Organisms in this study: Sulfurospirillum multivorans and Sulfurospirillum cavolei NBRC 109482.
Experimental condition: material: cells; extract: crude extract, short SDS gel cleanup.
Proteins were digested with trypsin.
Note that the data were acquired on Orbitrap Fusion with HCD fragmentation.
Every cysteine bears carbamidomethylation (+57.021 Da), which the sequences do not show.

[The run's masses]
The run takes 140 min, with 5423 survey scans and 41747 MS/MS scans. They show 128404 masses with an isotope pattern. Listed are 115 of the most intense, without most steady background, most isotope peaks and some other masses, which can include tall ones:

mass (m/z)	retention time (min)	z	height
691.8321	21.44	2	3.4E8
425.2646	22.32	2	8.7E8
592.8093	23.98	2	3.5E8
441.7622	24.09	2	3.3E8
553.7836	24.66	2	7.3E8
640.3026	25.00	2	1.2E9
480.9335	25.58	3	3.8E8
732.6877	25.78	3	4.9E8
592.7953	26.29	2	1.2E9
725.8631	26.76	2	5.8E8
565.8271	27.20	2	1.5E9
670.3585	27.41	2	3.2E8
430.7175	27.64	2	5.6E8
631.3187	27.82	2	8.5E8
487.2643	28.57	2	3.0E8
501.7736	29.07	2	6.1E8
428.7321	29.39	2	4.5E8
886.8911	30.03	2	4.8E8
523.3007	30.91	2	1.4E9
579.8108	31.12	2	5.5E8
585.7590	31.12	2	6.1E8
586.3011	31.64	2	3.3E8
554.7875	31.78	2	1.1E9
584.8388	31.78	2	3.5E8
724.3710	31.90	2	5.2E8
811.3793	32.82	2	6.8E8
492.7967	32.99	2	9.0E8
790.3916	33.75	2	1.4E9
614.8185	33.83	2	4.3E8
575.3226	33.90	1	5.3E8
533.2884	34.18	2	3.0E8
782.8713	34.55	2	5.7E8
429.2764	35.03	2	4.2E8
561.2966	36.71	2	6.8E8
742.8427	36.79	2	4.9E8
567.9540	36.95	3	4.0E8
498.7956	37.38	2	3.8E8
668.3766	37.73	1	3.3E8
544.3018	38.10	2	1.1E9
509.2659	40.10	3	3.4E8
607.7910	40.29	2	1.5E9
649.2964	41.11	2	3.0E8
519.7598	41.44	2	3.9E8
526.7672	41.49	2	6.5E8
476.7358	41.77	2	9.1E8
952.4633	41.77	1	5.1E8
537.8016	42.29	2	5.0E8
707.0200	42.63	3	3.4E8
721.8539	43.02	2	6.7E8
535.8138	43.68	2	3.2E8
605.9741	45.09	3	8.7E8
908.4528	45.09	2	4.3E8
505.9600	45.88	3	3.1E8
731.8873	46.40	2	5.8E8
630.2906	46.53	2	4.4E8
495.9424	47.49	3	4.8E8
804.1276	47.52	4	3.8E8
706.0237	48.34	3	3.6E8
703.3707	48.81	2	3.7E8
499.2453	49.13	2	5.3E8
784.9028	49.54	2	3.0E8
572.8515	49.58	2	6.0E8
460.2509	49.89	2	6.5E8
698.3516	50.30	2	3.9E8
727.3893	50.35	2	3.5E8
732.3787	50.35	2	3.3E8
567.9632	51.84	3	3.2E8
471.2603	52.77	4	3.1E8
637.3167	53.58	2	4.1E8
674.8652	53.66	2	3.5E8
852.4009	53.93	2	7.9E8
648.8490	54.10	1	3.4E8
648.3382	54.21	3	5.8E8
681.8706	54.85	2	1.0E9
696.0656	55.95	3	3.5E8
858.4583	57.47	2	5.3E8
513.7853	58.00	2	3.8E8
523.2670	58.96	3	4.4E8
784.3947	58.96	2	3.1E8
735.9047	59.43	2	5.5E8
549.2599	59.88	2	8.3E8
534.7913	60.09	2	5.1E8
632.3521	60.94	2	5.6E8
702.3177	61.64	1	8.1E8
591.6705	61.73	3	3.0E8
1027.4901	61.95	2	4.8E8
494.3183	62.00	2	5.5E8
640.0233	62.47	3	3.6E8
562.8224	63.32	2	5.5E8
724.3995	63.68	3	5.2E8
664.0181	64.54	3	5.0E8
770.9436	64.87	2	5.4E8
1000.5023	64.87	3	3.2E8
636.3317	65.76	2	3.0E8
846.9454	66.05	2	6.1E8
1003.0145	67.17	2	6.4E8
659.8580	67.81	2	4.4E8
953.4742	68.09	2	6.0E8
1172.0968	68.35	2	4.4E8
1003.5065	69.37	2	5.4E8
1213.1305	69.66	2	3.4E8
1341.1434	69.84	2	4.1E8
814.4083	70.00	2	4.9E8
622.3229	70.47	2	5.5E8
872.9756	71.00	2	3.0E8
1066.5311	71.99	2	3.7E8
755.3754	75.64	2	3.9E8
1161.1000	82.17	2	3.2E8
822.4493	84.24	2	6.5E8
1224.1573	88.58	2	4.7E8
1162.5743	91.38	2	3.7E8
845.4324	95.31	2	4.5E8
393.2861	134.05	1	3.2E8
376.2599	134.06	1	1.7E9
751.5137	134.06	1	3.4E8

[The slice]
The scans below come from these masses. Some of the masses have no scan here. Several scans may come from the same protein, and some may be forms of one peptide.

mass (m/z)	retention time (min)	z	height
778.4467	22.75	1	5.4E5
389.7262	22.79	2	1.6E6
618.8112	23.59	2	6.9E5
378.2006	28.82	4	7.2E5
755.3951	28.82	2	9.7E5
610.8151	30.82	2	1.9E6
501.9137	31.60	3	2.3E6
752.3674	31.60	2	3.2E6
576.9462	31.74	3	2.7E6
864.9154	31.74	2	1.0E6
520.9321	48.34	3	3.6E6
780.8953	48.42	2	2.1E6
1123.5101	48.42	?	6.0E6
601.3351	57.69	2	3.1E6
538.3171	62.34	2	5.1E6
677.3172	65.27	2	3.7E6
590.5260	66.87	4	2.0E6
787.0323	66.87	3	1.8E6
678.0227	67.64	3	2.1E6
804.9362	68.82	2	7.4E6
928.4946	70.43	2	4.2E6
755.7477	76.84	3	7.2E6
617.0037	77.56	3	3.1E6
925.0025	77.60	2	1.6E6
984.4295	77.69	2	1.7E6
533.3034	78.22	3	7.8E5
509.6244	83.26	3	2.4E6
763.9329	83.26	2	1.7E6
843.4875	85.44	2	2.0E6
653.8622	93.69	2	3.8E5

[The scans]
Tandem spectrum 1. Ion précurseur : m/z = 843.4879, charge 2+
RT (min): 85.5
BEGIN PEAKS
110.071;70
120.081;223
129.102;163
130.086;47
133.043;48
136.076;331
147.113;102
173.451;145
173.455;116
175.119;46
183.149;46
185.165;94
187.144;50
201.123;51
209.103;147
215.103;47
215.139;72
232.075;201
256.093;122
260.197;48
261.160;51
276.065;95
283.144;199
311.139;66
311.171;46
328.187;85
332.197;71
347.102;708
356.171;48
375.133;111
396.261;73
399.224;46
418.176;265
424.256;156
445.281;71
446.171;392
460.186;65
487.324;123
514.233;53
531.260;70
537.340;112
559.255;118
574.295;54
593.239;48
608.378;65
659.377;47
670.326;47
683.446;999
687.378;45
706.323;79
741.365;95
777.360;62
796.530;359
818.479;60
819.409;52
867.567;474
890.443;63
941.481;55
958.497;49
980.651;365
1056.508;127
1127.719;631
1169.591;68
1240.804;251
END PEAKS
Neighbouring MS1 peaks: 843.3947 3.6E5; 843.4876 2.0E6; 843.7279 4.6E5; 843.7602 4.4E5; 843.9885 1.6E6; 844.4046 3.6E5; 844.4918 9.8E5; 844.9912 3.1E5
Interpreted peaks: y1 +K = 147.11, y2 +I = 260.20, y5 +GGI = 487.32, y7 +PV = 683.45, y8 +I = 796.53, y9 +A = 867.57, y10 +L = 980.65, y11 +F = 1127.72, y12 +I = 1240.80, b2 +AC = 232.08, b3 +D = 347.10, b4 +V = 446.17, b5 +I = 559.26, b6 +F = 706.32, b7 +L = 819.41, b8 +A = 890.44, y1-H2O = 129.10, y1-NH3 = 130.09, a4 = 418.18, a5 = 531.26, int DV = 215.10, int IF = 261.16, int CD = 276.07, int PVGG = 311.17, int DVI = 328.19, int FLA = 332.20, int CDV = 375.13, int PVGGI = 424.26, int IFLA = 445.28, int PVGGII = 537.34, F immonium = 120.08, C(cam) immonium = 133.04
Putative IDs:
- ACDVIFLAIPVGGIIK 99%
From: prephenate dehydrogenase (SMUL_0309, A0AA86ALD2)
Probably co-isolated: AKPVILEPIM[+15.9949]KVEVETPEDFMGDVIGDLNR [z=4] - y1 = 175.12, b4 = 396.26, y5 = 574.30, y6 = 687.38, y9 = 958.50

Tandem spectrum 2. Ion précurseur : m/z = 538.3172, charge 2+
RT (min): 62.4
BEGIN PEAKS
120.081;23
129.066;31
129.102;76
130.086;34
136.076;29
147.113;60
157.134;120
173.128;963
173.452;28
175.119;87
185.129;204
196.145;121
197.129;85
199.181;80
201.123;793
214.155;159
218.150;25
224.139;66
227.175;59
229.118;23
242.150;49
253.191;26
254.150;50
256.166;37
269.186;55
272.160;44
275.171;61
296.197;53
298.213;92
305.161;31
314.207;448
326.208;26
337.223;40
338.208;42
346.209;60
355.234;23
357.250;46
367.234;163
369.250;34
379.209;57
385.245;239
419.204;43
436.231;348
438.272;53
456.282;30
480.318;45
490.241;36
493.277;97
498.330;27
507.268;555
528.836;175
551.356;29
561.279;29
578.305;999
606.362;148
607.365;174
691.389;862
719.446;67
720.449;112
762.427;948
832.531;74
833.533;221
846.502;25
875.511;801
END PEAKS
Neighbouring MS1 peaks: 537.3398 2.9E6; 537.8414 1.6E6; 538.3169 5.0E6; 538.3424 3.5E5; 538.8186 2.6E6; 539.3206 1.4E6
Interpreted peaks: y1 +R = 175.12, y3 +GF = 379.21, y4 +G = 436.23, y5 +A = 507.27, y6 +A = 578.31, y7 +L = 691.39, y8 +A = 762.43, y9 +L = 875.51, b2 +SI = 201.12, b3 +L = 314.21, b4 +A = 385.25, b5 +L = 498.33, y2-NH3 = 305.16, y4-NH3 = 419.20, y5-NH3 = 490.24, y6-NH3 = 561.28, b3-H2O = 296.20, b4-H2O = 367.23, b5-H2O = 480.32, b6-H2O = 551.36, a2 = 173.13, a4 = 357.25, int AG = 129.07, int LA-CO = 157.13, int LA = 185.13, int IL-CO = 199.18, int IL = 227.18, int ALA = 256.17, int ILA = 298.21, int LALA = 369.25, F immonium = 120.08
Putative IDs:
- SILALAAGGFR 99%
From: prephenate dehydrogenase (SMUL_0309, A0AA86ALD2)
Probably co-isolated: QILIIFAGAK [z=2] - y1 = 147.11, y2 = 218.15, b2 = 242.15, y3 = 275.17, y4 = 346.21, b3 = 355.23, y5 = 493.28, y6 = 606.36, y7 = 719.45, y8 = 832.53

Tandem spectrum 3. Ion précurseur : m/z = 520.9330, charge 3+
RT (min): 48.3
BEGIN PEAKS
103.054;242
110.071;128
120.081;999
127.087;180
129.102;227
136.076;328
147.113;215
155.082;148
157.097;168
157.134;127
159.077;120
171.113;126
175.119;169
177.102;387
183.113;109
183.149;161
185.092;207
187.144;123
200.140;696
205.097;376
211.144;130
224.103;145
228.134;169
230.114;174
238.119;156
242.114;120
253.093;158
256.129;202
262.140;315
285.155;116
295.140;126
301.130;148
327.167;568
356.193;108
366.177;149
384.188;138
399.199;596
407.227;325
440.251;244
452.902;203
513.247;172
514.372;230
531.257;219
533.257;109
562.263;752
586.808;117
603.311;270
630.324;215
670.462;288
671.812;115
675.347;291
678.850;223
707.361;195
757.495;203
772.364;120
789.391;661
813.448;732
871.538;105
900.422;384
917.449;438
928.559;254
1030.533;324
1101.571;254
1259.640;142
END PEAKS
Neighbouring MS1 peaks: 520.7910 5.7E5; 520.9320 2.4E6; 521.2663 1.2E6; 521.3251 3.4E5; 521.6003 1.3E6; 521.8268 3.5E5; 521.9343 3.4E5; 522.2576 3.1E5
Interpreted peaks: y1 +K = 147.11, y2 +D = 262.14, y3 +H = 399.20, y4 +Y = 562.26, y5 +L = 675.35, y6 +N = 789.39, y7 +Q = 917.45, y8 +I = 1030.53, y9 +A = 1101.57, y10++ +A = 586.81, y11 +S = 1259.64, y11++ = 630.32, y12++ +P = 678.85, y12+++ = 452.90, y13++ +G = 707.36, b2 +FG = 205.10, b6 = 531.26, y1-H2O = 129.10, y6-NH3 = 772.36, y7-NH3 = 900.42, b6-H2O = 513.25, a2 = 177.10, int GP-CO = 127.09, int GP = 155.08, int PS-CO = 157.10, int SA = 159.08, int PS = 185.09, int NL-CO = 200.14, int GPS-H2O = 224.10, int NL = 228.13, int SAA = 230.11, int PSA-H2O = 238.12, int GPS = 242.11, int HD = 253.09, int PSA = 256.13, int YH = 301.13, int PSAA = 327.17, int IQN = 356.19, int PSAAI = 440.25, H immonium = 110.07, F immonium = 120.08, Y immonium = 136.08
Putative IDs:
- FGPSAAIQNLYHDK 99%
From: prephenate dehydrogenase (SMUL_0309, A0AA86ALD2)

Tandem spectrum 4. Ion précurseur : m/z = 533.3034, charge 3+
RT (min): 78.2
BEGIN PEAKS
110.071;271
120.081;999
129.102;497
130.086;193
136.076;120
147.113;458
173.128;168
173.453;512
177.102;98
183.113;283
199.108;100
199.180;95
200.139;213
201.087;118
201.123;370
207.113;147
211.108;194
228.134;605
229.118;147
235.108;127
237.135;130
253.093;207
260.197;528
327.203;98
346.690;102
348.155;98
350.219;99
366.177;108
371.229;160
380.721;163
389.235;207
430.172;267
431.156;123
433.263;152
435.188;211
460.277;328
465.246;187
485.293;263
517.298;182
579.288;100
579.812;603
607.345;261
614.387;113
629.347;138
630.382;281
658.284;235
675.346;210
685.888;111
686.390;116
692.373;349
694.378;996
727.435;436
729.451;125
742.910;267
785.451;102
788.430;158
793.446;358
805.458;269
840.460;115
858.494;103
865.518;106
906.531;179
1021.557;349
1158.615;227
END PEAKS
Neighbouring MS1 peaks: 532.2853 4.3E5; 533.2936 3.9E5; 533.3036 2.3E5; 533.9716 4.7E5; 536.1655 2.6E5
Interpreted peaks: y1 +K = 147.11, y2 +I = 260.20, y4 +AE = 460.28, y5 +F = 607.35, y6 +S = 694.38, y7 +V = 793.45, y8 +I = 906.53, y9 +D = 1021.56, y10 +H = 1158.62, y10++ = 579.81, y11++ +V = 629.35, y12++ +L = 685.89, y13++ +N = 742.91, b2 +LN = 228.13, b6 = 692.37, b6++ = 346.69, b7 +I = 805.46, y1-H2O = 129.10, y1-NH3 = 130.09, y3-H2O = 371.23, b2-NH3 = 211.11, b6-NH3 = 675.35, b7-NH3 = 788.43, a2 = 200.14, int AE = 201.09, int DI-CO = 201.12, int SF-CO = 207.11, int DI = 229.12, int SF = 235.11, int VH = 237.14, int HD = 253.09, int NLV = 327.20, int FAE = 348.16, int LVH = 350.22, int HDI = 366.18, int SFAE = 435.19, int LVHD = 465.25, H immonium = 110.07, F immonium = 120.08, y12++ isotope = 686.39
Putative IDs:
- LNLVHDIVSFAEIK 99%
From: prephenate dehydrogenase (SMUL_0309, A0AA86ALD2)

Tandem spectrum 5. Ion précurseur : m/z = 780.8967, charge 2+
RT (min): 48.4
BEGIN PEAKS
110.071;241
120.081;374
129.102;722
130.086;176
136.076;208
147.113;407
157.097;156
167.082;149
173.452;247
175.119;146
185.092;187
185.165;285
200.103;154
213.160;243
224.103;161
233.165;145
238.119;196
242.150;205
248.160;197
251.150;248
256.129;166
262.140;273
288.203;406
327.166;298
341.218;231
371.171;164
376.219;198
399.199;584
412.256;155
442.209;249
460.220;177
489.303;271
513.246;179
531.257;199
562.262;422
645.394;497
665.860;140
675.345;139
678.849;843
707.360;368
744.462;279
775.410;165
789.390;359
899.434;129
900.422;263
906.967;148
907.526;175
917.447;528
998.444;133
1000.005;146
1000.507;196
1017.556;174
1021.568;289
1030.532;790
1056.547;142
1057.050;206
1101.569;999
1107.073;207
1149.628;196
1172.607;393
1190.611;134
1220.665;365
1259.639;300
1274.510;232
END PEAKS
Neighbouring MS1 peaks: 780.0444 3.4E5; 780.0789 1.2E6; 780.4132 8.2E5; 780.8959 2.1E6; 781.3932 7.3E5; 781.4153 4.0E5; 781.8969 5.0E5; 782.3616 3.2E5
Same neutral mass as scan 3, in a different charge state and at about the same time. The peaks in common include that scan's y5, y6, y7, y8, y9, y11, y12++ and y13++.
Interpreted peaks: y1 +K = 147.11, y2 +D = 262.14, y3 +H = 399.20, y4 +Y = 562.26, y5 +L = 675.35, y6 +N = 789.39, y7 +Q = 917.45, y8 +I = 1030.53, y9 +A = 1101.57, y10 +A = 1172.61, y11 +S = 1259.64, y12++ +P = 678.85, y13++ +G = 707.36, b5 = 460.22, b6 +A = 531.26, y1-H2O = 129.10, y1-NH3 = 130.09, y7-H2O = 899.43, y7-NH3 = 900.42, b4-H2O = 371.17, b5-H2O = 442.21, b6-H2O = 513.25, int PS-CO = 157.10, int PS-H2O = 167.08, int PS = 185.09, int PSA-H2O = 238.12, int IQ = 242.15, int PSA = 256.13, int PSAA = 327.17, H immonium = 110.07, F immonium = 120.08, Y immonium = 136.08
Putative IDs:
- FGPSAAIQNLYHDK 99%
From: prephenate dehydrogenase (SMUL_0309, A0AA86ALD2)

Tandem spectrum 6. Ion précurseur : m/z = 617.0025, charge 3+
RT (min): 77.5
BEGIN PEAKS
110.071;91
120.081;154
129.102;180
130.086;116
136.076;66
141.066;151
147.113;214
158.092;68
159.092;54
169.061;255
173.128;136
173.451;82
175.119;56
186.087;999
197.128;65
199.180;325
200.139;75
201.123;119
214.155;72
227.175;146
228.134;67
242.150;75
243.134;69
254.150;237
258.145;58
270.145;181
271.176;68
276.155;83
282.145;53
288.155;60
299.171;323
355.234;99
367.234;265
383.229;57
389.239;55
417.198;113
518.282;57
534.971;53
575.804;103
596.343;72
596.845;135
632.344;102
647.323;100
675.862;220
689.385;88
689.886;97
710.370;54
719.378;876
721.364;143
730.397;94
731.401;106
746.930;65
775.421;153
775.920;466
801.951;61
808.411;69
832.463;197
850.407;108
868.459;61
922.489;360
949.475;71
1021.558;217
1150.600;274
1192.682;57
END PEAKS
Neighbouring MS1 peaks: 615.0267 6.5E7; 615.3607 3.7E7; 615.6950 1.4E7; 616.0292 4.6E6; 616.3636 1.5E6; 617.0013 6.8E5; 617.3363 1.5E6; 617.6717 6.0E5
Interpreted peaks: y1 +K = 147.11, y2 +E = 276.16, y3 +L = 389.24, y4 +E = 518.28, y5 +E = 647.32, y6 +K = 775.42, y7 +F = 922.49, y8 +V = 1021.56, y9 +E = 1150.60, y9++ = 575.80, y10++ +I = 632.34, y11++ +S = 675.86, y12++ +S = 719.38, y13++ +L = 775.92, y14++ +L = 832.46, b2 +AN = 186.09, b3 +L = 299.17, y1-H2O = 129.10, y1-NH3 = 130.09, y2-H2O = 258.15, y12-H2O++ = 710.37, b2-NH3 = 169.06, b3-NH3 = 282.15, a2 = 158.09, a3 = 271.18, int LS-CO = 173.13, int LL-CO = 199.18, int NL-CO = 200.14, int LS = 201.12, int LL = 227.18, int NL = 228.13, int IE = 243.13, int LSS-H2O = 270.15, int LSS = 288.16, int SSIE = 417.20, F immonium = 120.08
Putative IDs:
- ANLLSSIEVFKEELEK 99%
From: prephenate dehydrogenase (SMUL_0309, A0AA86ALD2)

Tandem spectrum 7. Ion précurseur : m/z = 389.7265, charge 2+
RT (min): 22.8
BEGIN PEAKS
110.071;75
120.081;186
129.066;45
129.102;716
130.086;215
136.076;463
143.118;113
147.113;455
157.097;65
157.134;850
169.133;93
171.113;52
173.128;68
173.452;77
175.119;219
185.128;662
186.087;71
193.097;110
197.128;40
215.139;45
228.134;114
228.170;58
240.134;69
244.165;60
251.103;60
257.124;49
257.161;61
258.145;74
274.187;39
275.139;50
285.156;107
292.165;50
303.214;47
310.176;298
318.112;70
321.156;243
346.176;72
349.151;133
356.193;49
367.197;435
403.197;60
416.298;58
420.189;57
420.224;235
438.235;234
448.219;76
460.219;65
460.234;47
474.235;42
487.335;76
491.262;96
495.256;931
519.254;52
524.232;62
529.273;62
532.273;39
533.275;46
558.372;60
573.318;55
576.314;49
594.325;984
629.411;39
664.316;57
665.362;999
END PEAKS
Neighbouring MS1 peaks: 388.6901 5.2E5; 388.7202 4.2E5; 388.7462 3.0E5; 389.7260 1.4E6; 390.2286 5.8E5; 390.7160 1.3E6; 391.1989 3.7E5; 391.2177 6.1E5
Interpreted peaks: y1 +K = 147.11, y2 +Y = 310.18, y3 +G = 367.20, y4 +A = 438.24, y5 +G = 495.26, y6 +V = 594.33, y7 +A = 665.36, b2 +IA = 185.13, y1-H2O = 129.10, y1-NH3 = 130.09, y2-H2O = 292.17, y4-H2O = 420.22, a2 = 157.13, int GA = 129.07, int AV-CO = 143.12, int VG = 157.10, int AV = 171.11, int GAG = 186.09, int AVG = 228.13, int VGAG = 285.16, int GAGY = 349.15, Y immonium = 136.08
Putative IDs:
- IAVGAGYK 99%
From: Molybdenum ABC transporter, periplasmic molybdenum-binding protein ModA (SMUL_2412, A0AA86DYU6)
Probably co-isolated: EKDYAAALKR [z=3] - y1 = 175.12, b2 = 258.15, y2 = 303.21, y3 = 416.30, y4 = 487.34, y5 = 558.37, y6 = 629.41

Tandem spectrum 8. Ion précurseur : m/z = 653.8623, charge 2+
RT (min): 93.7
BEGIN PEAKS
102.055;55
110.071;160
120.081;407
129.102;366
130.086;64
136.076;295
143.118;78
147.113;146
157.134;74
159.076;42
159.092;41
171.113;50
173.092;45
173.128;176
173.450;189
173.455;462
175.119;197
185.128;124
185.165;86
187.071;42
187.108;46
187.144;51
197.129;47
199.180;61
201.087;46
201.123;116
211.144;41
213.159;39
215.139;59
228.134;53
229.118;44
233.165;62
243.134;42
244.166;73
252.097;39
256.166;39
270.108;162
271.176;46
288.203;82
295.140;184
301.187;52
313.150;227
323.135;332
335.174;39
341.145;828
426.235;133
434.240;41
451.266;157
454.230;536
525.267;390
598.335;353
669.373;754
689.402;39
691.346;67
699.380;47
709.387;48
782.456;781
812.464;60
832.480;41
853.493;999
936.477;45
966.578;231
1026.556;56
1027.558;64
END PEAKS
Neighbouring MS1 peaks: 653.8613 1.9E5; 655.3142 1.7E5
Interpreted peaks: y1 +R = 175.12, y2 +L = 288.20, y3 +Y = 451.27, y4 +F = 598.34, y5 +A = 669.37, y6 +L = 782.46, y7 +A = 853.49, y8 +L = 966.58, b3 +[-17.0265]-QAS = 270.11, b4 +A = 341.15, b5 +L = 454.23, b6 +A = 525.27, b8 +LA = 709.39, y2-NH3 = 271.18, y3-NH3 = 434.24, b3-H2O = 252.10, b4-H2O = 323.14, a4 = 313.15, a5 = 426.24, int AL-CO = 157.13, int AS = 159.08, int AL = 185.13, int ALA = 256.17, F immonium = 120.08, Y immonium = 136.08
Putative IDs:
- [-17.0265]-QASALALAFYLR 99%
From: Coenzyme A biosynthesis bifunctional protein CoaBC (coaBC, A0AA86AN41)

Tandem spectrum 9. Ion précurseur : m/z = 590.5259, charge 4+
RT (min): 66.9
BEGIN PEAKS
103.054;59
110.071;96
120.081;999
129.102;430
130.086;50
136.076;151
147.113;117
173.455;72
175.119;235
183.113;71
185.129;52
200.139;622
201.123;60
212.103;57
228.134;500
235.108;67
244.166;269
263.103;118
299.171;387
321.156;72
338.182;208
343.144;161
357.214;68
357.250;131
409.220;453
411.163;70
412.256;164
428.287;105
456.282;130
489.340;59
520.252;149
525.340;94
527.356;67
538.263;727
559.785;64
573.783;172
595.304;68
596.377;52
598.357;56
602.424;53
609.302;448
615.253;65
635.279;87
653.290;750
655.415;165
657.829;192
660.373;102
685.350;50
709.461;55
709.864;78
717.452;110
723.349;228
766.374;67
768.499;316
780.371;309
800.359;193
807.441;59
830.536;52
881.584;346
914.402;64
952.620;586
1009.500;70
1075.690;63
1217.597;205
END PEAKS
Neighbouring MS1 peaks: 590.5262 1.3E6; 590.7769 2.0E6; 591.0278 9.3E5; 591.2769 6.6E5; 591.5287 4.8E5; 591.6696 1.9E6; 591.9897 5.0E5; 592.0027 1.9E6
Interpreted peaks: y1 +R = 175.12, y2 +Y = 338.18, y3 +A = 409.22, y4 +E = 538.26, y5 +D = 653.29, y6 +F = 800.36, y7 +N = 914.40, y16+++ = 635.28, b3 +KID = 357.21, b4 +V = 456.28, b6 +FG = 660.37, b7 +F = 807.44, b9 +SD = 1009.50, b10++ +H = 573.78, b11 +A = 1217.60, b11++ = 609.30, b12++ +P = 657.83, b13++ +M = 723.35, b14++ +N = 780.37, y2-NH3 = 321.16, y4-H2O = 520.25, int FS = 235.11, int FD = 263.10, int PMN = 343.14, int SDHA = 411.16, H immonium = 110.07, F immonium = 120.08, Y immonium = 136.08
Putative IDs:
- KIDVFGFSDHAPMNFDEAYR 99%
From: Histidinol-phosphatase (SMUL_2301, A0AA86AN65)
Probably co-isolated: NLALLQVALPK [z=2] - y1 = 147.11, b2 = 228.13, y2 = 244.17, b3 = 299.17, y3 = 357.25, b4 = 412.26, y4 = 428.29, b5 = 525.34, y5 = 527.36, y6 = 655.42, y7 = 768.50, y8 = 881.58, y9 = 952.62

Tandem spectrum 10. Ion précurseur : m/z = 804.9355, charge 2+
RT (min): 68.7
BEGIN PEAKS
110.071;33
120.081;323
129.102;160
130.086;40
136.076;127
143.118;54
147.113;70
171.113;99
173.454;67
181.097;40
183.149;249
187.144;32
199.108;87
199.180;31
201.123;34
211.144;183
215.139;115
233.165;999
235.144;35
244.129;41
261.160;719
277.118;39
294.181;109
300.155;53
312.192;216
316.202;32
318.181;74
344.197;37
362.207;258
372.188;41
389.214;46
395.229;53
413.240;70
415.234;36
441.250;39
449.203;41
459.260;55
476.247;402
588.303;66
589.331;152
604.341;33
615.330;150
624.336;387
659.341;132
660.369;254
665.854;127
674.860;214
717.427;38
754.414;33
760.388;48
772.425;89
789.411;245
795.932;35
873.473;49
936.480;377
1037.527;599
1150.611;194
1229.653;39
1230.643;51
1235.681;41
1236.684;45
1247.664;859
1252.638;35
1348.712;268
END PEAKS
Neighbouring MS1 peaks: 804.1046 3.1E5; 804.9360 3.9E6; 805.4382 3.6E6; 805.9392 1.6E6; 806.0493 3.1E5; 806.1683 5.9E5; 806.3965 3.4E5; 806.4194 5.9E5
Interpreted peaks: y1 +K = 147.11, y3 +QN = 389.21, y4 +S = 476.25, y5 +I = 589.33, y6 +A = 660.37, y7 +E = 789.41, y8 +F = 936.48, y9 +T = 1037.53, y10 +L = 1150.61, y11 +P = 1247.66, y11++ = 624.34, y12++ +T = 674.86, b2 +FI = 261.16, b3 +T = 362.21, b4 +P = 459.26, b12 = 1348.71, y1-H2O = 129.10, y1-NH3 = 130.09, y2-NH3 = 244.13, y3-NH3 = 372.19, y11-H2O = 1229.65, y11-NH3 = 1230.64, y11-H2O++ = 615.33, y12-H2O++ = 665.85, b3-H2O = 344.20, b4-H2O = 441.25, a2 = 233.17, p-H2O++ = 795.93, int TP-CO = 171.11, int TP-H2O = 181.10, int PL-CO = 183.15, int IT-CO = 187.14, int TP = 199.11, int IS = 201.12, int PL = 211.14, int IT = 215.14, int FE = 277.12, int ITP-H2O = 294.18, int ITP = 312.19, int TPLT = 413.24, int TFEA = 449.20, int PLTFE = 588.30, int PLTFEA = 659.34, F immonium = 120.08
Putative IDs:
- FITPLTFEAISQNK 99%
From: Coenzyme A biosynthesis bifunctional protein CoaBC (coaBC, A0AA86AN41)

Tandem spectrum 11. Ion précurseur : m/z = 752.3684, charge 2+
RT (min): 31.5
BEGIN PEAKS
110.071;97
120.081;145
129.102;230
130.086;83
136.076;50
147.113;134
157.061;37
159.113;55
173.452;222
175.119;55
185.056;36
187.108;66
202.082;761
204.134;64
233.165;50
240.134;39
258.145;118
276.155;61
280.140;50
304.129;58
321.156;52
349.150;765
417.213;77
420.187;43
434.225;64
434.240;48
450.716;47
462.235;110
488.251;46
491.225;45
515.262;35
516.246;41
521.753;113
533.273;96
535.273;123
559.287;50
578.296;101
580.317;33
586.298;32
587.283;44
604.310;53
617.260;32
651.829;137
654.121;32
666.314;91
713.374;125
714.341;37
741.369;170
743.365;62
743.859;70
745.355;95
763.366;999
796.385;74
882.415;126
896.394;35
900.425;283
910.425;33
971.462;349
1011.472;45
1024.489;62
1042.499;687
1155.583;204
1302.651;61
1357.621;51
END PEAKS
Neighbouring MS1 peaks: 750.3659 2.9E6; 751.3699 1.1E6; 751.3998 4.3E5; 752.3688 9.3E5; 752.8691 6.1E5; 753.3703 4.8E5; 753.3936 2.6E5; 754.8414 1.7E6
Interpreted peaks: y1 +K = 147.11, y2 +E = 276.16, y4 +GT = 434.23, y5 +T = 535.27, y6 +M = 666.31, y7 +P = 763.37, y8 +H = 900.43, y8++ = 450.72, y9 +A = 971.46, y10 +A = 1042.50, y10++ = 521.75, y11 +I = 1155.58, y11++ = 578.30, y12 +F = 1302.65, y12++ = 651.83, b2 +SN = 202.08, b3 +F = 349.15, b4 +I = 462.24, b5 +A = 533.27, b6 +A = 604.31, b7 +H = 741.37, b13 = 1357.62, y1-H2O = 129.10, y1-NH3 = 130.09, y2-H2O = 258.15, y7-H2O = 745.36, y8-H2O = 882.42, y10-H2O = 1024.49, b2-NH3 = 185.06, b5-H2O = 515.26, b5-NH3 = 516.25, b6-H2O = 586.30, b6-NH3 = 587.28, a3 = 321.16, a4 = 434.24, a7 = 713.37, p-H2O++ = 743.37, p-NH3++ = 743.86, int AAH = 280.14, int PMTGTE = 617.26, H immonium = 110.07, F immonium = 120.08
Putative IDs:
- SNFIAAHPMTGTEK 99%
From: prephenate dehydrogenase (SMUL_0309, A0AA86ALD2)

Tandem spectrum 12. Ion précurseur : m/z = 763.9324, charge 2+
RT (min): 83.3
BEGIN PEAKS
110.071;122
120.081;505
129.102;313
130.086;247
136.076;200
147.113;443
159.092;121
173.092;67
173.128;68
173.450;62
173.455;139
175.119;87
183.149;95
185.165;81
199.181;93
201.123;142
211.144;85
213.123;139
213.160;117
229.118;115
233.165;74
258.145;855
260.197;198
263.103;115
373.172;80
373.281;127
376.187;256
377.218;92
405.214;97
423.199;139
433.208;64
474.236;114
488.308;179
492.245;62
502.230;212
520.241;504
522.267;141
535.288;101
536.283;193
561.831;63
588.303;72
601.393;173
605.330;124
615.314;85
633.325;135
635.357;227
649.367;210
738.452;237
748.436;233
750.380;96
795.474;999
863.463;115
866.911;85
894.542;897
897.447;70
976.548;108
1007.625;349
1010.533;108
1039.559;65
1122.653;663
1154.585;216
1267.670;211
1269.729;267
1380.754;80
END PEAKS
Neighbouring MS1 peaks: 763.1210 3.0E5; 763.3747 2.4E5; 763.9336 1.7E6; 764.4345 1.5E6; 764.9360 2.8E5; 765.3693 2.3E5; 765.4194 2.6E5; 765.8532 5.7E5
Interpreted peaks: y1 +K = 147.11, y2 +I = 260.20, y3 +L = 373.28, y4 +D = 488.31, y5 +L = 601.39, y6 +H = 738.45, y7 +G = 795.47, y8 +V = 894.54, y9 +I = 1007.63, y10 +D = 1122.65, y10++ = 561.83, y11 +F = 1269.73, b3 +SGL = 258.15, b4 +F = 405.21, b5 +D = 520.24, b6 +I = 633.33, b10 = 1039.56, b11 +D = 1154.59, b12 +L = 1267.67, b13 +I = 1380.75, y1-H2O = 129.10, y1-NH3 = 130.09, b5-H2O = 502.23, b6-H2O = 615.31, a4 = 377.22, a5 = 492.25, a6 = 605.33, int IV-CO = 185.17, int DI-CO = 201.12, int IV = 213.16, int DI = 229.12, int FD = 263.10, int LFD = 376.19, int GHLD = 423.20, int GLFD = 433.21, H immonium = 110.07, F immonium = 120.08
Putative IDs:
- SGLFDIVGHLDLIK 99%
From: Histidinol-phosphatase (SMUL_2301, A0AA86AN65)

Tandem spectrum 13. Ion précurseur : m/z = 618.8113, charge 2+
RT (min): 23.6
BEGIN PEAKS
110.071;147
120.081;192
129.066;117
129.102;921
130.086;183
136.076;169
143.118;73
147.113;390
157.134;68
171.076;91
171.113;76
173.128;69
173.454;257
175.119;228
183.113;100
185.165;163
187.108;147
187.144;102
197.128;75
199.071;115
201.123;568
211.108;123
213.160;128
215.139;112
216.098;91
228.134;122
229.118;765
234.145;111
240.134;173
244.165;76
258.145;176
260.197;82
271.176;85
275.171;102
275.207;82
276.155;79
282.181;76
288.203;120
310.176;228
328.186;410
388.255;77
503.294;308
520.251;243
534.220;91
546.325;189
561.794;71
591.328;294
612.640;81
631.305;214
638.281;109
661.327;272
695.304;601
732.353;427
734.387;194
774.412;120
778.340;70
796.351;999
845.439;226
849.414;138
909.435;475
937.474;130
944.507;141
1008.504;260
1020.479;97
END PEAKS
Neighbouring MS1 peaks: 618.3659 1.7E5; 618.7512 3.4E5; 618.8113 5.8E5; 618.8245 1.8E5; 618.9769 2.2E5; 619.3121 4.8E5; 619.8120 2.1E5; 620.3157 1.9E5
Interpreted peaks: y1 +K = 147.11, y2 +E = 276.16, y6 = 638.28, y7 +G = 695.30, y8 +T = 796.35, y9 +I = 909.44, y10 +V = 1008.50, b2 +EV = 229.12, b3 +V = 328.19, y1-H2O = 129.10, y1-NH3 = 130.09, y2-H2O = 258.15, y7-CH4SO = 631.31, y8-CH4SO = 732.35, y8-H2O = 778.34, y9-CH4SO = 845.44, y10-CH4SO = 944.51, b2-H2O = 211.11, b3-H2O = 310.18, a2 = 201.12, int VI-CO = 185.17, int IT-CO = 187.14, int IT-H2O = 197.13, int VI = 213.16, int IT = 215.14, int TGG = 216.10
Putative IDs:
- EVVITGGGTM[+15.9949]EK 99%
From: Coenzyme A biosynthesis bifunctional protein CoaBC (coaBC, A0AA86AN41)
Probably co-isolated: VAGAYLGGDEKR [z=2] - b2 = 171.11, y1 = 175.12, b3 = 228.13, y6 = 661.33, y7 = 774.41, y8 = 937.47

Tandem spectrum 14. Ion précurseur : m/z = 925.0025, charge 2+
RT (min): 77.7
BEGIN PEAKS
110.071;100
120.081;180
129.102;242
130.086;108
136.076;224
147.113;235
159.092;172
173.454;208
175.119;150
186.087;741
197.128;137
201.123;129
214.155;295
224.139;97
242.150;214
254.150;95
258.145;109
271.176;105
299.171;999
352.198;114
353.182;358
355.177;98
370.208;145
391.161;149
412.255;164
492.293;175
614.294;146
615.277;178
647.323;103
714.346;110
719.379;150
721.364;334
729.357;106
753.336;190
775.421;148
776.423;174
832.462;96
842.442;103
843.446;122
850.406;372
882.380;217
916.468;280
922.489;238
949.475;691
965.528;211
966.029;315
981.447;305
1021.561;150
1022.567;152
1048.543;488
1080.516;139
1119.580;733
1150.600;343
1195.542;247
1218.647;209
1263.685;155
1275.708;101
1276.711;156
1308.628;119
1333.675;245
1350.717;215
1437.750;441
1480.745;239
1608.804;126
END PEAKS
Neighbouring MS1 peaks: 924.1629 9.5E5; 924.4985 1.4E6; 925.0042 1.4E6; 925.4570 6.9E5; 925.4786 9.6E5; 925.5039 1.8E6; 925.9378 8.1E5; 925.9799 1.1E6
Same neutral mass as scan 6, in a different charge state and at about the same time. Recurring here: that scan's y1, y5, y6, y7, y8, y9, y12++ and y14++.
Interpreted peaks: y1 +K = 147.11, y5 = 647.32, y6 +K = 775.42, y7 +F = 922.49, y8 +V = 1021.56, y9 +E = 1150.60, y10 +I = 1263.69, y11 +S = 1350.72, y12 +S = 1437.75, y12++ = 719.38, y14++ +LL = 832.46, b2 +AN = 186.09, b3 +L = 299.17, b4 +L = 412.26, y1-H2O = 129.10, y1-NH3 = 130.09, y2-H2O = 258.15, a3 = 271.18, F immonium = 120.08, y8 isotope = 1022.57
Putative IDs:
- ANLLSSIEVFKEELEK 99%
From: prephenate dehydrogenase (SMUL_0309, A0AA86ALD2)
Probably co-isolated: QIQFDVAVVEGGDVFAR [z=2] - y1 = 175.12, b2 = 242.15, b3 = 370.21, y4 = 492.29, y7 = 721.36, y8 = 850.41, y9 = 949.48, y10 = 1048.54, y11 = 1119.58, y12 = 1218.65, y13 = 1333.68, y14 = 1480.75, y15 = 1608.80

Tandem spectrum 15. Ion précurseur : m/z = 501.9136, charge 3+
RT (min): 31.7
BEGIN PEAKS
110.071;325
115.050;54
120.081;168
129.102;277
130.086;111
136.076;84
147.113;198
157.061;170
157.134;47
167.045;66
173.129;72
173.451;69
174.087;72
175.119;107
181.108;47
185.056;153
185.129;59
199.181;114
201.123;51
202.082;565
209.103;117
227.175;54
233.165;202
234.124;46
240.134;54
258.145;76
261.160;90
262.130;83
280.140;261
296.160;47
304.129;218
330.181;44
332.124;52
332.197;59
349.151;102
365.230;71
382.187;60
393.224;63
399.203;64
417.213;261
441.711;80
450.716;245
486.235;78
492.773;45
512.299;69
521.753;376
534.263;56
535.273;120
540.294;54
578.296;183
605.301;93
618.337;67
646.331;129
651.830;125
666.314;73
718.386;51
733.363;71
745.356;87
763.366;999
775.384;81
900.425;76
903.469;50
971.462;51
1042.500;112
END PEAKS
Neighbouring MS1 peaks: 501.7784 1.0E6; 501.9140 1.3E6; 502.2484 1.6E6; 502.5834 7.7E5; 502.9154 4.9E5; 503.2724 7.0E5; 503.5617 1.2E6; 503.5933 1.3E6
The same neutral mass as scan 11, in a different charge state and at about the same time. The peaks in common include that scan's y7, y8, y8++, y9, y10, y10++, y11++ and y12++.
Interpreted peaks: y1 +K = 147.11, y5 = 535.27, y6 +M = 666.31, y7 +P = 763.37, y7++ = 382.19, y8 +H = 900.43, y8++ = 450.72, y9 +A = 971.46, y9++ = 486.24, y10 +A = 1042.50, y10++ = 521.75, y11++ +I = 578.30, y12++ +F = 651.83, b2 +SN = 202.08, b3 +F = 349.15, y1-H2O = 129.10, y1-NH3 = 130.09, y2-H2O = 258.15, y4-NH3++ = 209.10, y7-H2O = 745.36, y8-H2O++ = 441.71, b2-NH3 = 185.06, b3-NH3 = 332.12, a2 = 174.09, int IA-CO = 157.13, int IA = 185.13, int FI-CO = 233.17, int FI = 261.16, int AAH = 280.14, int FIA = 332.20, int IAAH = 393.22, H immonium = 110.07, F immonium = 120.08
Putative IDs:
- SNFIAAHPMTGTEK 99%
From: prephenate dehydrogenase (SMUL_0309, A0AA86ALD2)

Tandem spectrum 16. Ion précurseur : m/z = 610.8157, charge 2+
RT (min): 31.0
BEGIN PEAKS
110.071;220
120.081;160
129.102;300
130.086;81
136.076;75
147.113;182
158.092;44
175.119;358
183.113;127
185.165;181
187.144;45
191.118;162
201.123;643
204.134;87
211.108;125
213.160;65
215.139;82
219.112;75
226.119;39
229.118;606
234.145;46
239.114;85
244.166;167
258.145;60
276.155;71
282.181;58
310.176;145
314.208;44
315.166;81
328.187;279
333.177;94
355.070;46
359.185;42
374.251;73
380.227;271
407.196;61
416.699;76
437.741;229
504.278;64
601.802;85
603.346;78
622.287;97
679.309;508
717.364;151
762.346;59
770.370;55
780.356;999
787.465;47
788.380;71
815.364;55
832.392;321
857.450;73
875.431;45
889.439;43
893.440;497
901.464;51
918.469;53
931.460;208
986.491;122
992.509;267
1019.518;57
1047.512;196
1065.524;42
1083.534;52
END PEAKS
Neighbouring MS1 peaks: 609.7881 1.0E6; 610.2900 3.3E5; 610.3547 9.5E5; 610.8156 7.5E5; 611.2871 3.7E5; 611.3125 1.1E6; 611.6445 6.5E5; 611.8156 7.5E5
Relative to scan 13, the neutral mass is about 15.99 Da lighter. Shared peaks include scan 13's b2, b3, y1 and y2. Moved by the same mass: that scan's y6 to 622.29, y7 to 679.31, y8 to 780.36, y9 to 893.44, y10 to 992.51.
Interpreted peaks: y1 +K = 147.11, y2 +E = 276.16, y3 +M = 407.20, y6 +GGT = 622.29, y7 +G = 679.31, y8 +T = 780.36, y9 +I = 893.44, y10 +V = 992.51, b2 +EV = 229.12, b3 +V = 328.19, y1-H2O = 129.10, y1-NH3 = 130.09, y2-H2O = 258.15, y8-H2O = 762.35, y9-H2O = 875.43, b2-H2O = 211.11, b3-H2O = 310.18, a2 = 201.12, int VI-CO = 185.17, int IT-CO = 187.14, int VI = 213.16, int IT = 215.14, int VIT = 314.21
Putative IDs:
- EVVITGGGTMEK 99%
From: Coenzyme A biosynthesis bifunctional protein CoaBC (coaBC, A0AA86AN41)

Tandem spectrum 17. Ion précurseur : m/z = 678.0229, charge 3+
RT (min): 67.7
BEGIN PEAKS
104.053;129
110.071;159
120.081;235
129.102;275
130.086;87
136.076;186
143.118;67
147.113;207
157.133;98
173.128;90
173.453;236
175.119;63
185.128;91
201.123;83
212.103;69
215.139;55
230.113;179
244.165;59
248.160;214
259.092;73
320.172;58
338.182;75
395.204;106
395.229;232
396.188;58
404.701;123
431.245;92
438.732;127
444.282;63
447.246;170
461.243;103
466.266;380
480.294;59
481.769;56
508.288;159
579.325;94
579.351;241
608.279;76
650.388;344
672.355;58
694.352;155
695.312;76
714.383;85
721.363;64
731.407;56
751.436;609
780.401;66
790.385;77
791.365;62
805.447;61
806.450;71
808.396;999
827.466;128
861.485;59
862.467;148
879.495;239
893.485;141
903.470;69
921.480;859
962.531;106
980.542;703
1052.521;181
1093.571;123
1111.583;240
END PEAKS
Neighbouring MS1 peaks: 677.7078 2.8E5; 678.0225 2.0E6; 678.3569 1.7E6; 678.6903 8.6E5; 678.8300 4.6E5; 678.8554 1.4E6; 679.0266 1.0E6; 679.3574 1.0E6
Interpreted peaks: y1 +K = 147.11, y2 +T = 248.16, y3 +F = 395.23, y4 +A = 466.27, y5 +I = 579.35, y6 +A = 650.39, y7 +T = 751.44, y8 +Q = 879.50, y9 +T = 980.54, y10 +M = 1111.58, b2 +LS = 201.12, b3 +H = 338.18, b4 +G = 395.20, b5 +I = 508.29, b6 +A = 579.33, b7 +D = 694.35, b8 +N = 808.40, b8++ = 404.70, b9 +L = 921.48, b9++ = 461.24, b10 +M = 1052.52, y1-H2O = 129.10, y1-NH3 = 130.09, y8-H2O = 861.49, y8-NH3 = 862.47, y8-H2O++ = 431.25, y9-H2O = 962.53, y9-H2O++ = 481.77, y10-H2O = 1093.57, b3-H2O = 320.17, b8-H2O = 790.39, b8-NH3 = 791.37, b8-NH3++ = 396.19, b9-H2O = 903.47, a2 = 173.13, a5 = 480.29, a8 = 780.40, a9 = 893.49, int IA-CO = 157.13, int IA = 185.13, int TQ-H2O = 212.10, int TQ = 230.11, M immonium = 104.05, H immonium = 110.07, F immonium = 120.08
Putative IDs:
- LSHGIADNLMTQTAIAFTK 99%
From: Coenzyme A biosynthesis bifunctional protein CoaBC (coaBC, A0AA86AN41)

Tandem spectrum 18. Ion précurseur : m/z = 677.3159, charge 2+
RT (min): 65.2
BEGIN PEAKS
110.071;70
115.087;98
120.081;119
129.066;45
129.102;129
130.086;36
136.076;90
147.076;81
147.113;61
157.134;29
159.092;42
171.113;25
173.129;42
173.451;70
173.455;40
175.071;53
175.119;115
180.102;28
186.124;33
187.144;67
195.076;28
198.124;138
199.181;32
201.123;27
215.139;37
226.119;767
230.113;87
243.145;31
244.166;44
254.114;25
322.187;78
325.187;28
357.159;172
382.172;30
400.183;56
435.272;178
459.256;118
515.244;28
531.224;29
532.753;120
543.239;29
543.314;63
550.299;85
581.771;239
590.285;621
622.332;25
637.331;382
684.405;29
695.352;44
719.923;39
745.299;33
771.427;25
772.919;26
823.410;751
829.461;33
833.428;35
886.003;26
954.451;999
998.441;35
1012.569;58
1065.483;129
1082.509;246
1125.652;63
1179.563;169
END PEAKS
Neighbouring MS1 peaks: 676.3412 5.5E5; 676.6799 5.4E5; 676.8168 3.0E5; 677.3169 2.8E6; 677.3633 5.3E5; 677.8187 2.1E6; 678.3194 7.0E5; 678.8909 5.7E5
Interpreted peaks: y1 +R = 175.12, y2 +F = 322.19, y3 +I = 435.27, y4 +D = 550.30, y5 +S = 637.33, y6 +W = 823.41, y7 +M = 954.45, y8 +Q = 1082.51, y9 +P = 1179.56, y9++ = 590.29, b2 +SS = 175.07, b4 +PQ = 400.18, b5 +M = 531.22, y8-NH3 = 1065.48, y8-H2O++ = 532.75, y9-NH3++ = 581.77, b3-H2O = 254.11, b4-H2O = 382.17, a2 = 147.08, int PQ-CO = 198.12, int PQ = 226.12, int PQM = 357.16, int PQMW = 543.24, int PQMWSD = 745.30, F immonium = 120.08, W immonium = 159.09
Putative IDs:
- SSPQMWSDIFR 99%
From: prephenate dehydrogenase (SMUL_0309, A0AA86ALD2)

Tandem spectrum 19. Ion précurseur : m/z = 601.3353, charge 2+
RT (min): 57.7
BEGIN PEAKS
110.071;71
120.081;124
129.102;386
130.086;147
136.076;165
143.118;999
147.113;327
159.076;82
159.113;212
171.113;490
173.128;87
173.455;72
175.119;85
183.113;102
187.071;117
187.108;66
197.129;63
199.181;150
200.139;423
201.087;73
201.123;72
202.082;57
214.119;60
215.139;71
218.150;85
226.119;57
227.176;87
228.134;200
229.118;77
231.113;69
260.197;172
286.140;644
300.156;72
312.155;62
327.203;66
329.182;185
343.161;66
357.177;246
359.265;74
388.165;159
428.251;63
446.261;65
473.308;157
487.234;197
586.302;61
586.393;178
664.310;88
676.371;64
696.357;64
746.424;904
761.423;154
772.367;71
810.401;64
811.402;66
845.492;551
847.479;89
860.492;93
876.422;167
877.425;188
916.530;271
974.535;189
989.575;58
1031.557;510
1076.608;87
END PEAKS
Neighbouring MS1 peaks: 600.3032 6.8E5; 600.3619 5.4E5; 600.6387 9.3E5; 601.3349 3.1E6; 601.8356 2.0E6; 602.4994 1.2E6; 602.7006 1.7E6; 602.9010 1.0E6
Interpreted peaks: y1 +K = 147.11, y2 +L = 260.20, y3 +V = 359.27, y4 +N = 473.31, y5 +L = 586.39, y6 +C = 746.42, y7 +V = 845.49, y8 +A = 916.53, y9 +D = 1031.56, b2 +GL = 171.11, b3 +D = 286.14, b4 +A = 357.18, y1-H2O = 129.10, y1-NH3 = 130.09, a2 = 143.12, a4 = 329.18, int DA-CO = 159.08, int DA = 187.07, int LN-CO = 200.14, int LD-CO = 201.12, int NV = 214.12, int LN = 228.13, int LD = 229.12, int LDA = 300.16, int LNV = 327.20, int CLN = 388.17, int VCLN = 487.23
Putative IDs:
- GLDAVCLNVLK 99%
From: Coenzyme A biosynthesis bifunctional protein CoaBC (coaBC, A0AA86AN41)

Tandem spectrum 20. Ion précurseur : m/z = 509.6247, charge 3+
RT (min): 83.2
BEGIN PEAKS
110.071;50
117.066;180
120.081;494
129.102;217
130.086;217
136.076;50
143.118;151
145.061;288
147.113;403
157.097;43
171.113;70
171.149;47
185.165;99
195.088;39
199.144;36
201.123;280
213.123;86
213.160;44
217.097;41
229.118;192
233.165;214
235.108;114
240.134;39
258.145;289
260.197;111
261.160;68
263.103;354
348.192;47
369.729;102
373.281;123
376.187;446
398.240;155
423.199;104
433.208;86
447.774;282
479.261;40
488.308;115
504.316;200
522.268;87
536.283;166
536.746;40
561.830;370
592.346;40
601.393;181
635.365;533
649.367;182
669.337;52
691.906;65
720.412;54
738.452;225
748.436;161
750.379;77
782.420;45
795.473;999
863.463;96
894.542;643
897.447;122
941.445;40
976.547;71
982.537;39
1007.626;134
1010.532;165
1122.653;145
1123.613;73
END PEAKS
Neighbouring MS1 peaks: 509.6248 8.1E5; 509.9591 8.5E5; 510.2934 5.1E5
The same neutral mass as scan 12, at another charge and at about the same time. Recurring here: that scan's y4, y5, y6, y7, y8, y9, y10 and y10++.
Interpreted peaks: y1 +K = 147.11, y2 +I = 260.20, y3 +L = 373.28, y4 +D = 488.31, y5 +L = 601.39, y6 +H = 738.45, y6++ = 369.73, y7 +G = 795.47, y7++ = 398.24, y8 +V = 894.54, y8++ = 447.77, y9 +I = 1007.63, y9++ = 504.32, y10 +D = 1122.65, y10++ = 561.83, y11++ +F = 635.37, y12++ +L = 691.91, y13++ +G = 720.41, b2 +SG = 145.06, b3 +L = 258.15, y1-H2O = 129.10, y1-NH3 = 130.09, b3-H2O = 240.13, a2 = 117.07, int GL-CO = 143.12, int VG = 157.10, int GL = 171.11, int IV-CO = 185.17, int GH = 195.09, int DI-CO = 201.12, int IV = 213.16, int DI = 229.12, int LF-CO = 233.17, int FD-CO = 235.11, int LF = 261.16, int FD = 263.10, int LFD = 376.19, int GHLD = 423.20, int GLFD = 433.21, int HLDL = 479.26, H immonium = 110.07, F immonium = 120.08
Putative IDs:
- SGLFDIVGHLDLIK 99%
From: Histidinol-phosphatase (SMUL_2301, A0AA86AN65)

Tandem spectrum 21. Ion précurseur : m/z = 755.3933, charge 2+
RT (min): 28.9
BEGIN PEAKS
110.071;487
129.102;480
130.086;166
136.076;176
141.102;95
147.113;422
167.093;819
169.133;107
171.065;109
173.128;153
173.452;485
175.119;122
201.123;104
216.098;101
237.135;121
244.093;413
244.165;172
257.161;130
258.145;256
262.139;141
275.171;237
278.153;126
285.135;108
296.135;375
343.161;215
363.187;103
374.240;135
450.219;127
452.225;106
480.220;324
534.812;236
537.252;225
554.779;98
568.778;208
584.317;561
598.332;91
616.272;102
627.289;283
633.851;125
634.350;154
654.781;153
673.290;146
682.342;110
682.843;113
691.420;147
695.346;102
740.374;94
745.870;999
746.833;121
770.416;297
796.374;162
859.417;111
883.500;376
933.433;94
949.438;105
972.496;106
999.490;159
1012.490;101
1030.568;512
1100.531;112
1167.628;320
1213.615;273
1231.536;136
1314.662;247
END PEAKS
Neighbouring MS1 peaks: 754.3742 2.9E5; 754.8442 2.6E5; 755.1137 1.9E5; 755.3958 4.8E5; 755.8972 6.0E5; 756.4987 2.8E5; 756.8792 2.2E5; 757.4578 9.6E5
Interpreted peaks: y1 +K = 147.11, y2 +Q = 275.17, y3 +V = 374.24, y5 +SH = 598.33, y7 +TA = 770.42, y8 +I = 883.50, y9 +F = 1030.57, y10 +H = 1167.63, y10++ = 584.32, y11++ +V = 633.85, b2 +NE = 244.09, b3 +V = 343.16, b4 +H = 480.22, b5 +F = 627.29, b6 +I = 740.37, b9 +TAS = 999.49, b10++ +H = 568.78, b12++ +VQ = 682.34, y1-H2O = 129.10, y1-NH3 = 130.09, y2-H2O = 257.16, y2-NH3 = 258.15, a2 = 216.10, a4 = 452.23, int VH = 237.14, int HF = 285.14, int ASH = 296.14, H immonium = 110.07, y11++ isotope = 634.35, b12++ isotope = 682.84
Putative IDs:
- NEVHFITASHVQK 99%
From: Coenzyme A biosynthesis bifunctional protein CoaBC (coaBC, A0AA86AN41)

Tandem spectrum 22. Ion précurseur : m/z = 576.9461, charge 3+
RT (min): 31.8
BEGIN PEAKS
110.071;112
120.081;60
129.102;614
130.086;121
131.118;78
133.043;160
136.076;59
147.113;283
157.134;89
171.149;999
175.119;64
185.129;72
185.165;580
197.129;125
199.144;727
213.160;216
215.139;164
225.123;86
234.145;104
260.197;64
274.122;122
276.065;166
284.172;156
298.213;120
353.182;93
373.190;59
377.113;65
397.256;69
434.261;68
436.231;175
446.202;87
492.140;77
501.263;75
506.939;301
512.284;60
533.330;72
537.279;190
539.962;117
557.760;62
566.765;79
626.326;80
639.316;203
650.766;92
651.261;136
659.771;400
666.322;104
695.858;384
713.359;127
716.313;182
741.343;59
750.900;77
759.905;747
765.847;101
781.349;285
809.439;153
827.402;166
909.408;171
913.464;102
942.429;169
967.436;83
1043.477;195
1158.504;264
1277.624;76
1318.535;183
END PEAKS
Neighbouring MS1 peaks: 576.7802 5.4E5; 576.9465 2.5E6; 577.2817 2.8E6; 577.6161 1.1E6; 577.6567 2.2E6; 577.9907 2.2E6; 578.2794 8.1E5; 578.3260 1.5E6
Interpreted peaks: y1 +K = 147.11, y2 +H = 284.17, y3 +L = 397.26, y4 +D = 512.28, y5 +N = 626.33, y6 +S = 713.36, y7 +N = 827.40, y8 +D = 942.43, y9 +T = 1043.48, y10 +D = 1158.50, y11 +C = 1318.54, y11++ = 659.77, y12++ +L = 716.31, y13++ +V = 765.85, b2 +VV = 199.14, b3 +V = 298.21, y1-H2O = 129.10, y1-NH3 = 130.09, y11-H2O++ = 650.77, y11-NH3++ = 651.26, a2 = 171.15, int VL-CO = 185.17, int VL = 213.16, int LC = 274.12, int CD = 276.07, int VLC = 373.19, int CDT = 377.11, int CDTD = 492.14, H immonium = 110.07, C(cam) immonium = 133.04
Putative IDs:
- VVVLCDTDNSNDLHK 99%
From: prephenate dehydrogenase (SMUL_0309, A0AA86ALD2)

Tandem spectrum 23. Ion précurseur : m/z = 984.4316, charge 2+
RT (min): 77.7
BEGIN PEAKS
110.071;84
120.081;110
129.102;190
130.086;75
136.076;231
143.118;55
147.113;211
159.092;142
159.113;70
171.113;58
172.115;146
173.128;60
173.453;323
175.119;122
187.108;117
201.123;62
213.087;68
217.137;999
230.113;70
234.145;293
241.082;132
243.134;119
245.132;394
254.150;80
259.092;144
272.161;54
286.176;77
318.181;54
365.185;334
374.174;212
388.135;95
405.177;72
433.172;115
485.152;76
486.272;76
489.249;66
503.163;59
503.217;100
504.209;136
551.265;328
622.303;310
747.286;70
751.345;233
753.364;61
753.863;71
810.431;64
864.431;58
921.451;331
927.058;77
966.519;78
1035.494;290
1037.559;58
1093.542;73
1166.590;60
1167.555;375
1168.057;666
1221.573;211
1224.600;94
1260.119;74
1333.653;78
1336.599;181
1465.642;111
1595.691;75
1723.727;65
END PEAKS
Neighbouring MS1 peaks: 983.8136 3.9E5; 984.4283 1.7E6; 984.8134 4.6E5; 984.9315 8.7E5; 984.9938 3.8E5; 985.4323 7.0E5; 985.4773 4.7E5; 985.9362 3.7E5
Interpreted peaks: y1 +K = 147.11, y2 +S = 234.15, y3 +M = 365.19, y4 +W = 551.27, y5 +A = 622.30, y6 +E = 751.35, y7 +L = 864.43, y8 +G = 921.45, y9 +N = 1035.49, y10 +W = 1221.57, y11 +D = 1336.60, y12 +E = 1465.64, y14 +EE = 1723.73, b2 +MI = 245.13, b3 +E = 374.17, b4 +E = 503.22, b6 +ED = 747.29, y1-H2O = 129.10, y1-NH3 = 130.09, a2 = 217.14, int GL-CO = 143.12, int GL = 171.11, int EE-H2O = 241.08, int IE = 243.13, int EE = 259.09, int EEE = 388.14, int EEED = 503.16, W immonium = 159.09
Putative IDs:
- MIEEEDWNGLEAWMSK 99%
From: prephenate dehydrogenase (SMUL_0309, A0AA86ALD2)

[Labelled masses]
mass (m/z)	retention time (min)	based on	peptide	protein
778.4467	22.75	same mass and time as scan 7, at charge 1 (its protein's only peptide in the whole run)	IAVGAGYK	Molybdenum ABC transporter, periplasmic molybdenum-binding protein ModA (A0AA86DYU6) (rests on one peptide)
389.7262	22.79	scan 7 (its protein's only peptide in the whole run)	IAVGAGYK	Molybdenum ABC transporter, periplasmic molybdenum-binding protein ModA (A0AA86DYU6) (rests on one peptide)
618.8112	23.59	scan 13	EVVITGGGTM[+15.9949]EK	coaBC
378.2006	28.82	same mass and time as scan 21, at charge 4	NEVHFITASHVQK	coaBC
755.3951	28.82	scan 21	NEVHFITASHVQK	coaBC
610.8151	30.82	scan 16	EVVITGGGTMEK	coaBC
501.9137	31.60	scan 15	SNFIAAHPMTGTEK	prephenate dehydrogenase (A0AA86ALD2)
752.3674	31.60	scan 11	SNFIAAHPMTGTEK	prephenate dehydrogenase (A0AA86ALD2)
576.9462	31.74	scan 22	VVVLCDTDNSNDLHK	prephenate dehydrogenase (A0AA86ALD2)
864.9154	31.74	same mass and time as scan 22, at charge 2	VVVLCDTDNSNDLHK	prephenate dehydrogenase (A0AA86ALD2)
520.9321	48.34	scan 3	FGPSAAIQNLYHDK	prephenate dehydrogenase (A0AA86ALD2)
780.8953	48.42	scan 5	FGPSAAIQNLYHDK	prephenate dehydrogenase (A0AA86ALD2)
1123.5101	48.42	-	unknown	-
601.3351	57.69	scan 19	GLDAVCLNVLK	coaBC
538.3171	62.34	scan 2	SILALAAGGFR	prephenate dehydrogenase (A0AA86ALD2)
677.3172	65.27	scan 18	SSPQMWSDIFR	prephenate dehydrogenase (A0AA86ALD2)
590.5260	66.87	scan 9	KIDVFGFSDHAPMNFDEAYR	Histidinol-phosphatase (A0AA86AN65)
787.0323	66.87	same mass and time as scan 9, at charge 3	KIDVFGFSDHAPMNFDEAYR	Histidinol-phosphatase (A0AA86AN65)
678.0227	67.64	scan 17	LSHGIADNLMTQTAIAFTK	coaBC
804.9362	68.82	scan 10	FITPLTFEAISQNK	coaBC
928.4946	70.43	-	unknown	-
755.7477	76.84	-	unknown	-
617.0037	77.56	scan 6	ANLLSSIEVFKEELEK	prephenate dehydrogenase (A0AA86ALD2)
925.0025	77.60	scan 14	ANLLSSIEVFKEELEK	prephenate dehydrogenase (A0AA86ALD2)
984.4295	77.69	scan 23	MIEEEDWNGLEAWMSK	prephenate dehydrogenase (A0AA86ALD2)
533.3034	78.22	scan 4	LNLVHDIVSFAEIK	prephenate dehydrogenase (A0AA86ALD2)
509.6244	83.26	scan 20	SGLFDIVGHLDLIK	Histidinol-phosphatase (A0AA86AN65)
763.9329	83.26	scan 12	SGLFDIVGHLDLIK	Histidinol-phosphatase (A0AA86AN65)
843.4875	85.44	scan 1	ACDVIFLAIPVGGIIK	prephenate dehydrogenase (A0AA86ALD2)
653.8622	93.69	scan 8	[-17.0265]-QASALALAFYLR	coaBC

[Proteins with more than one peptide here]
- Scans 1, 2, 3, 4, 5, 6, 11, 14, 15, 18, 22 and 23: 9 peptides of prephenate dehydrogenase (SMUL_0309, A0AA86ALD2). These scans cover residues 44-73, 107-149, 201-211, 219-229, 233-248 and 252-267 of its 275 residues.
- Scans 8, 10, 13, 16, 17, 19 and 21: 6 peptides of Coenzyme A biosynthesis bifunctional protein CoaBC (coaBC, A0AA86AN41). These scans cover residues 49-62, 100-118, 192-203, 218-229, 351-361 and 371-383 of its 403 residues.
- Scans 9, 12 and 20: 2 peptides of Histidinol-phosphatase (SMUL_2301, A0AA86AN65). These scans cover residues 30-49 and 143-156 of its 259 residues.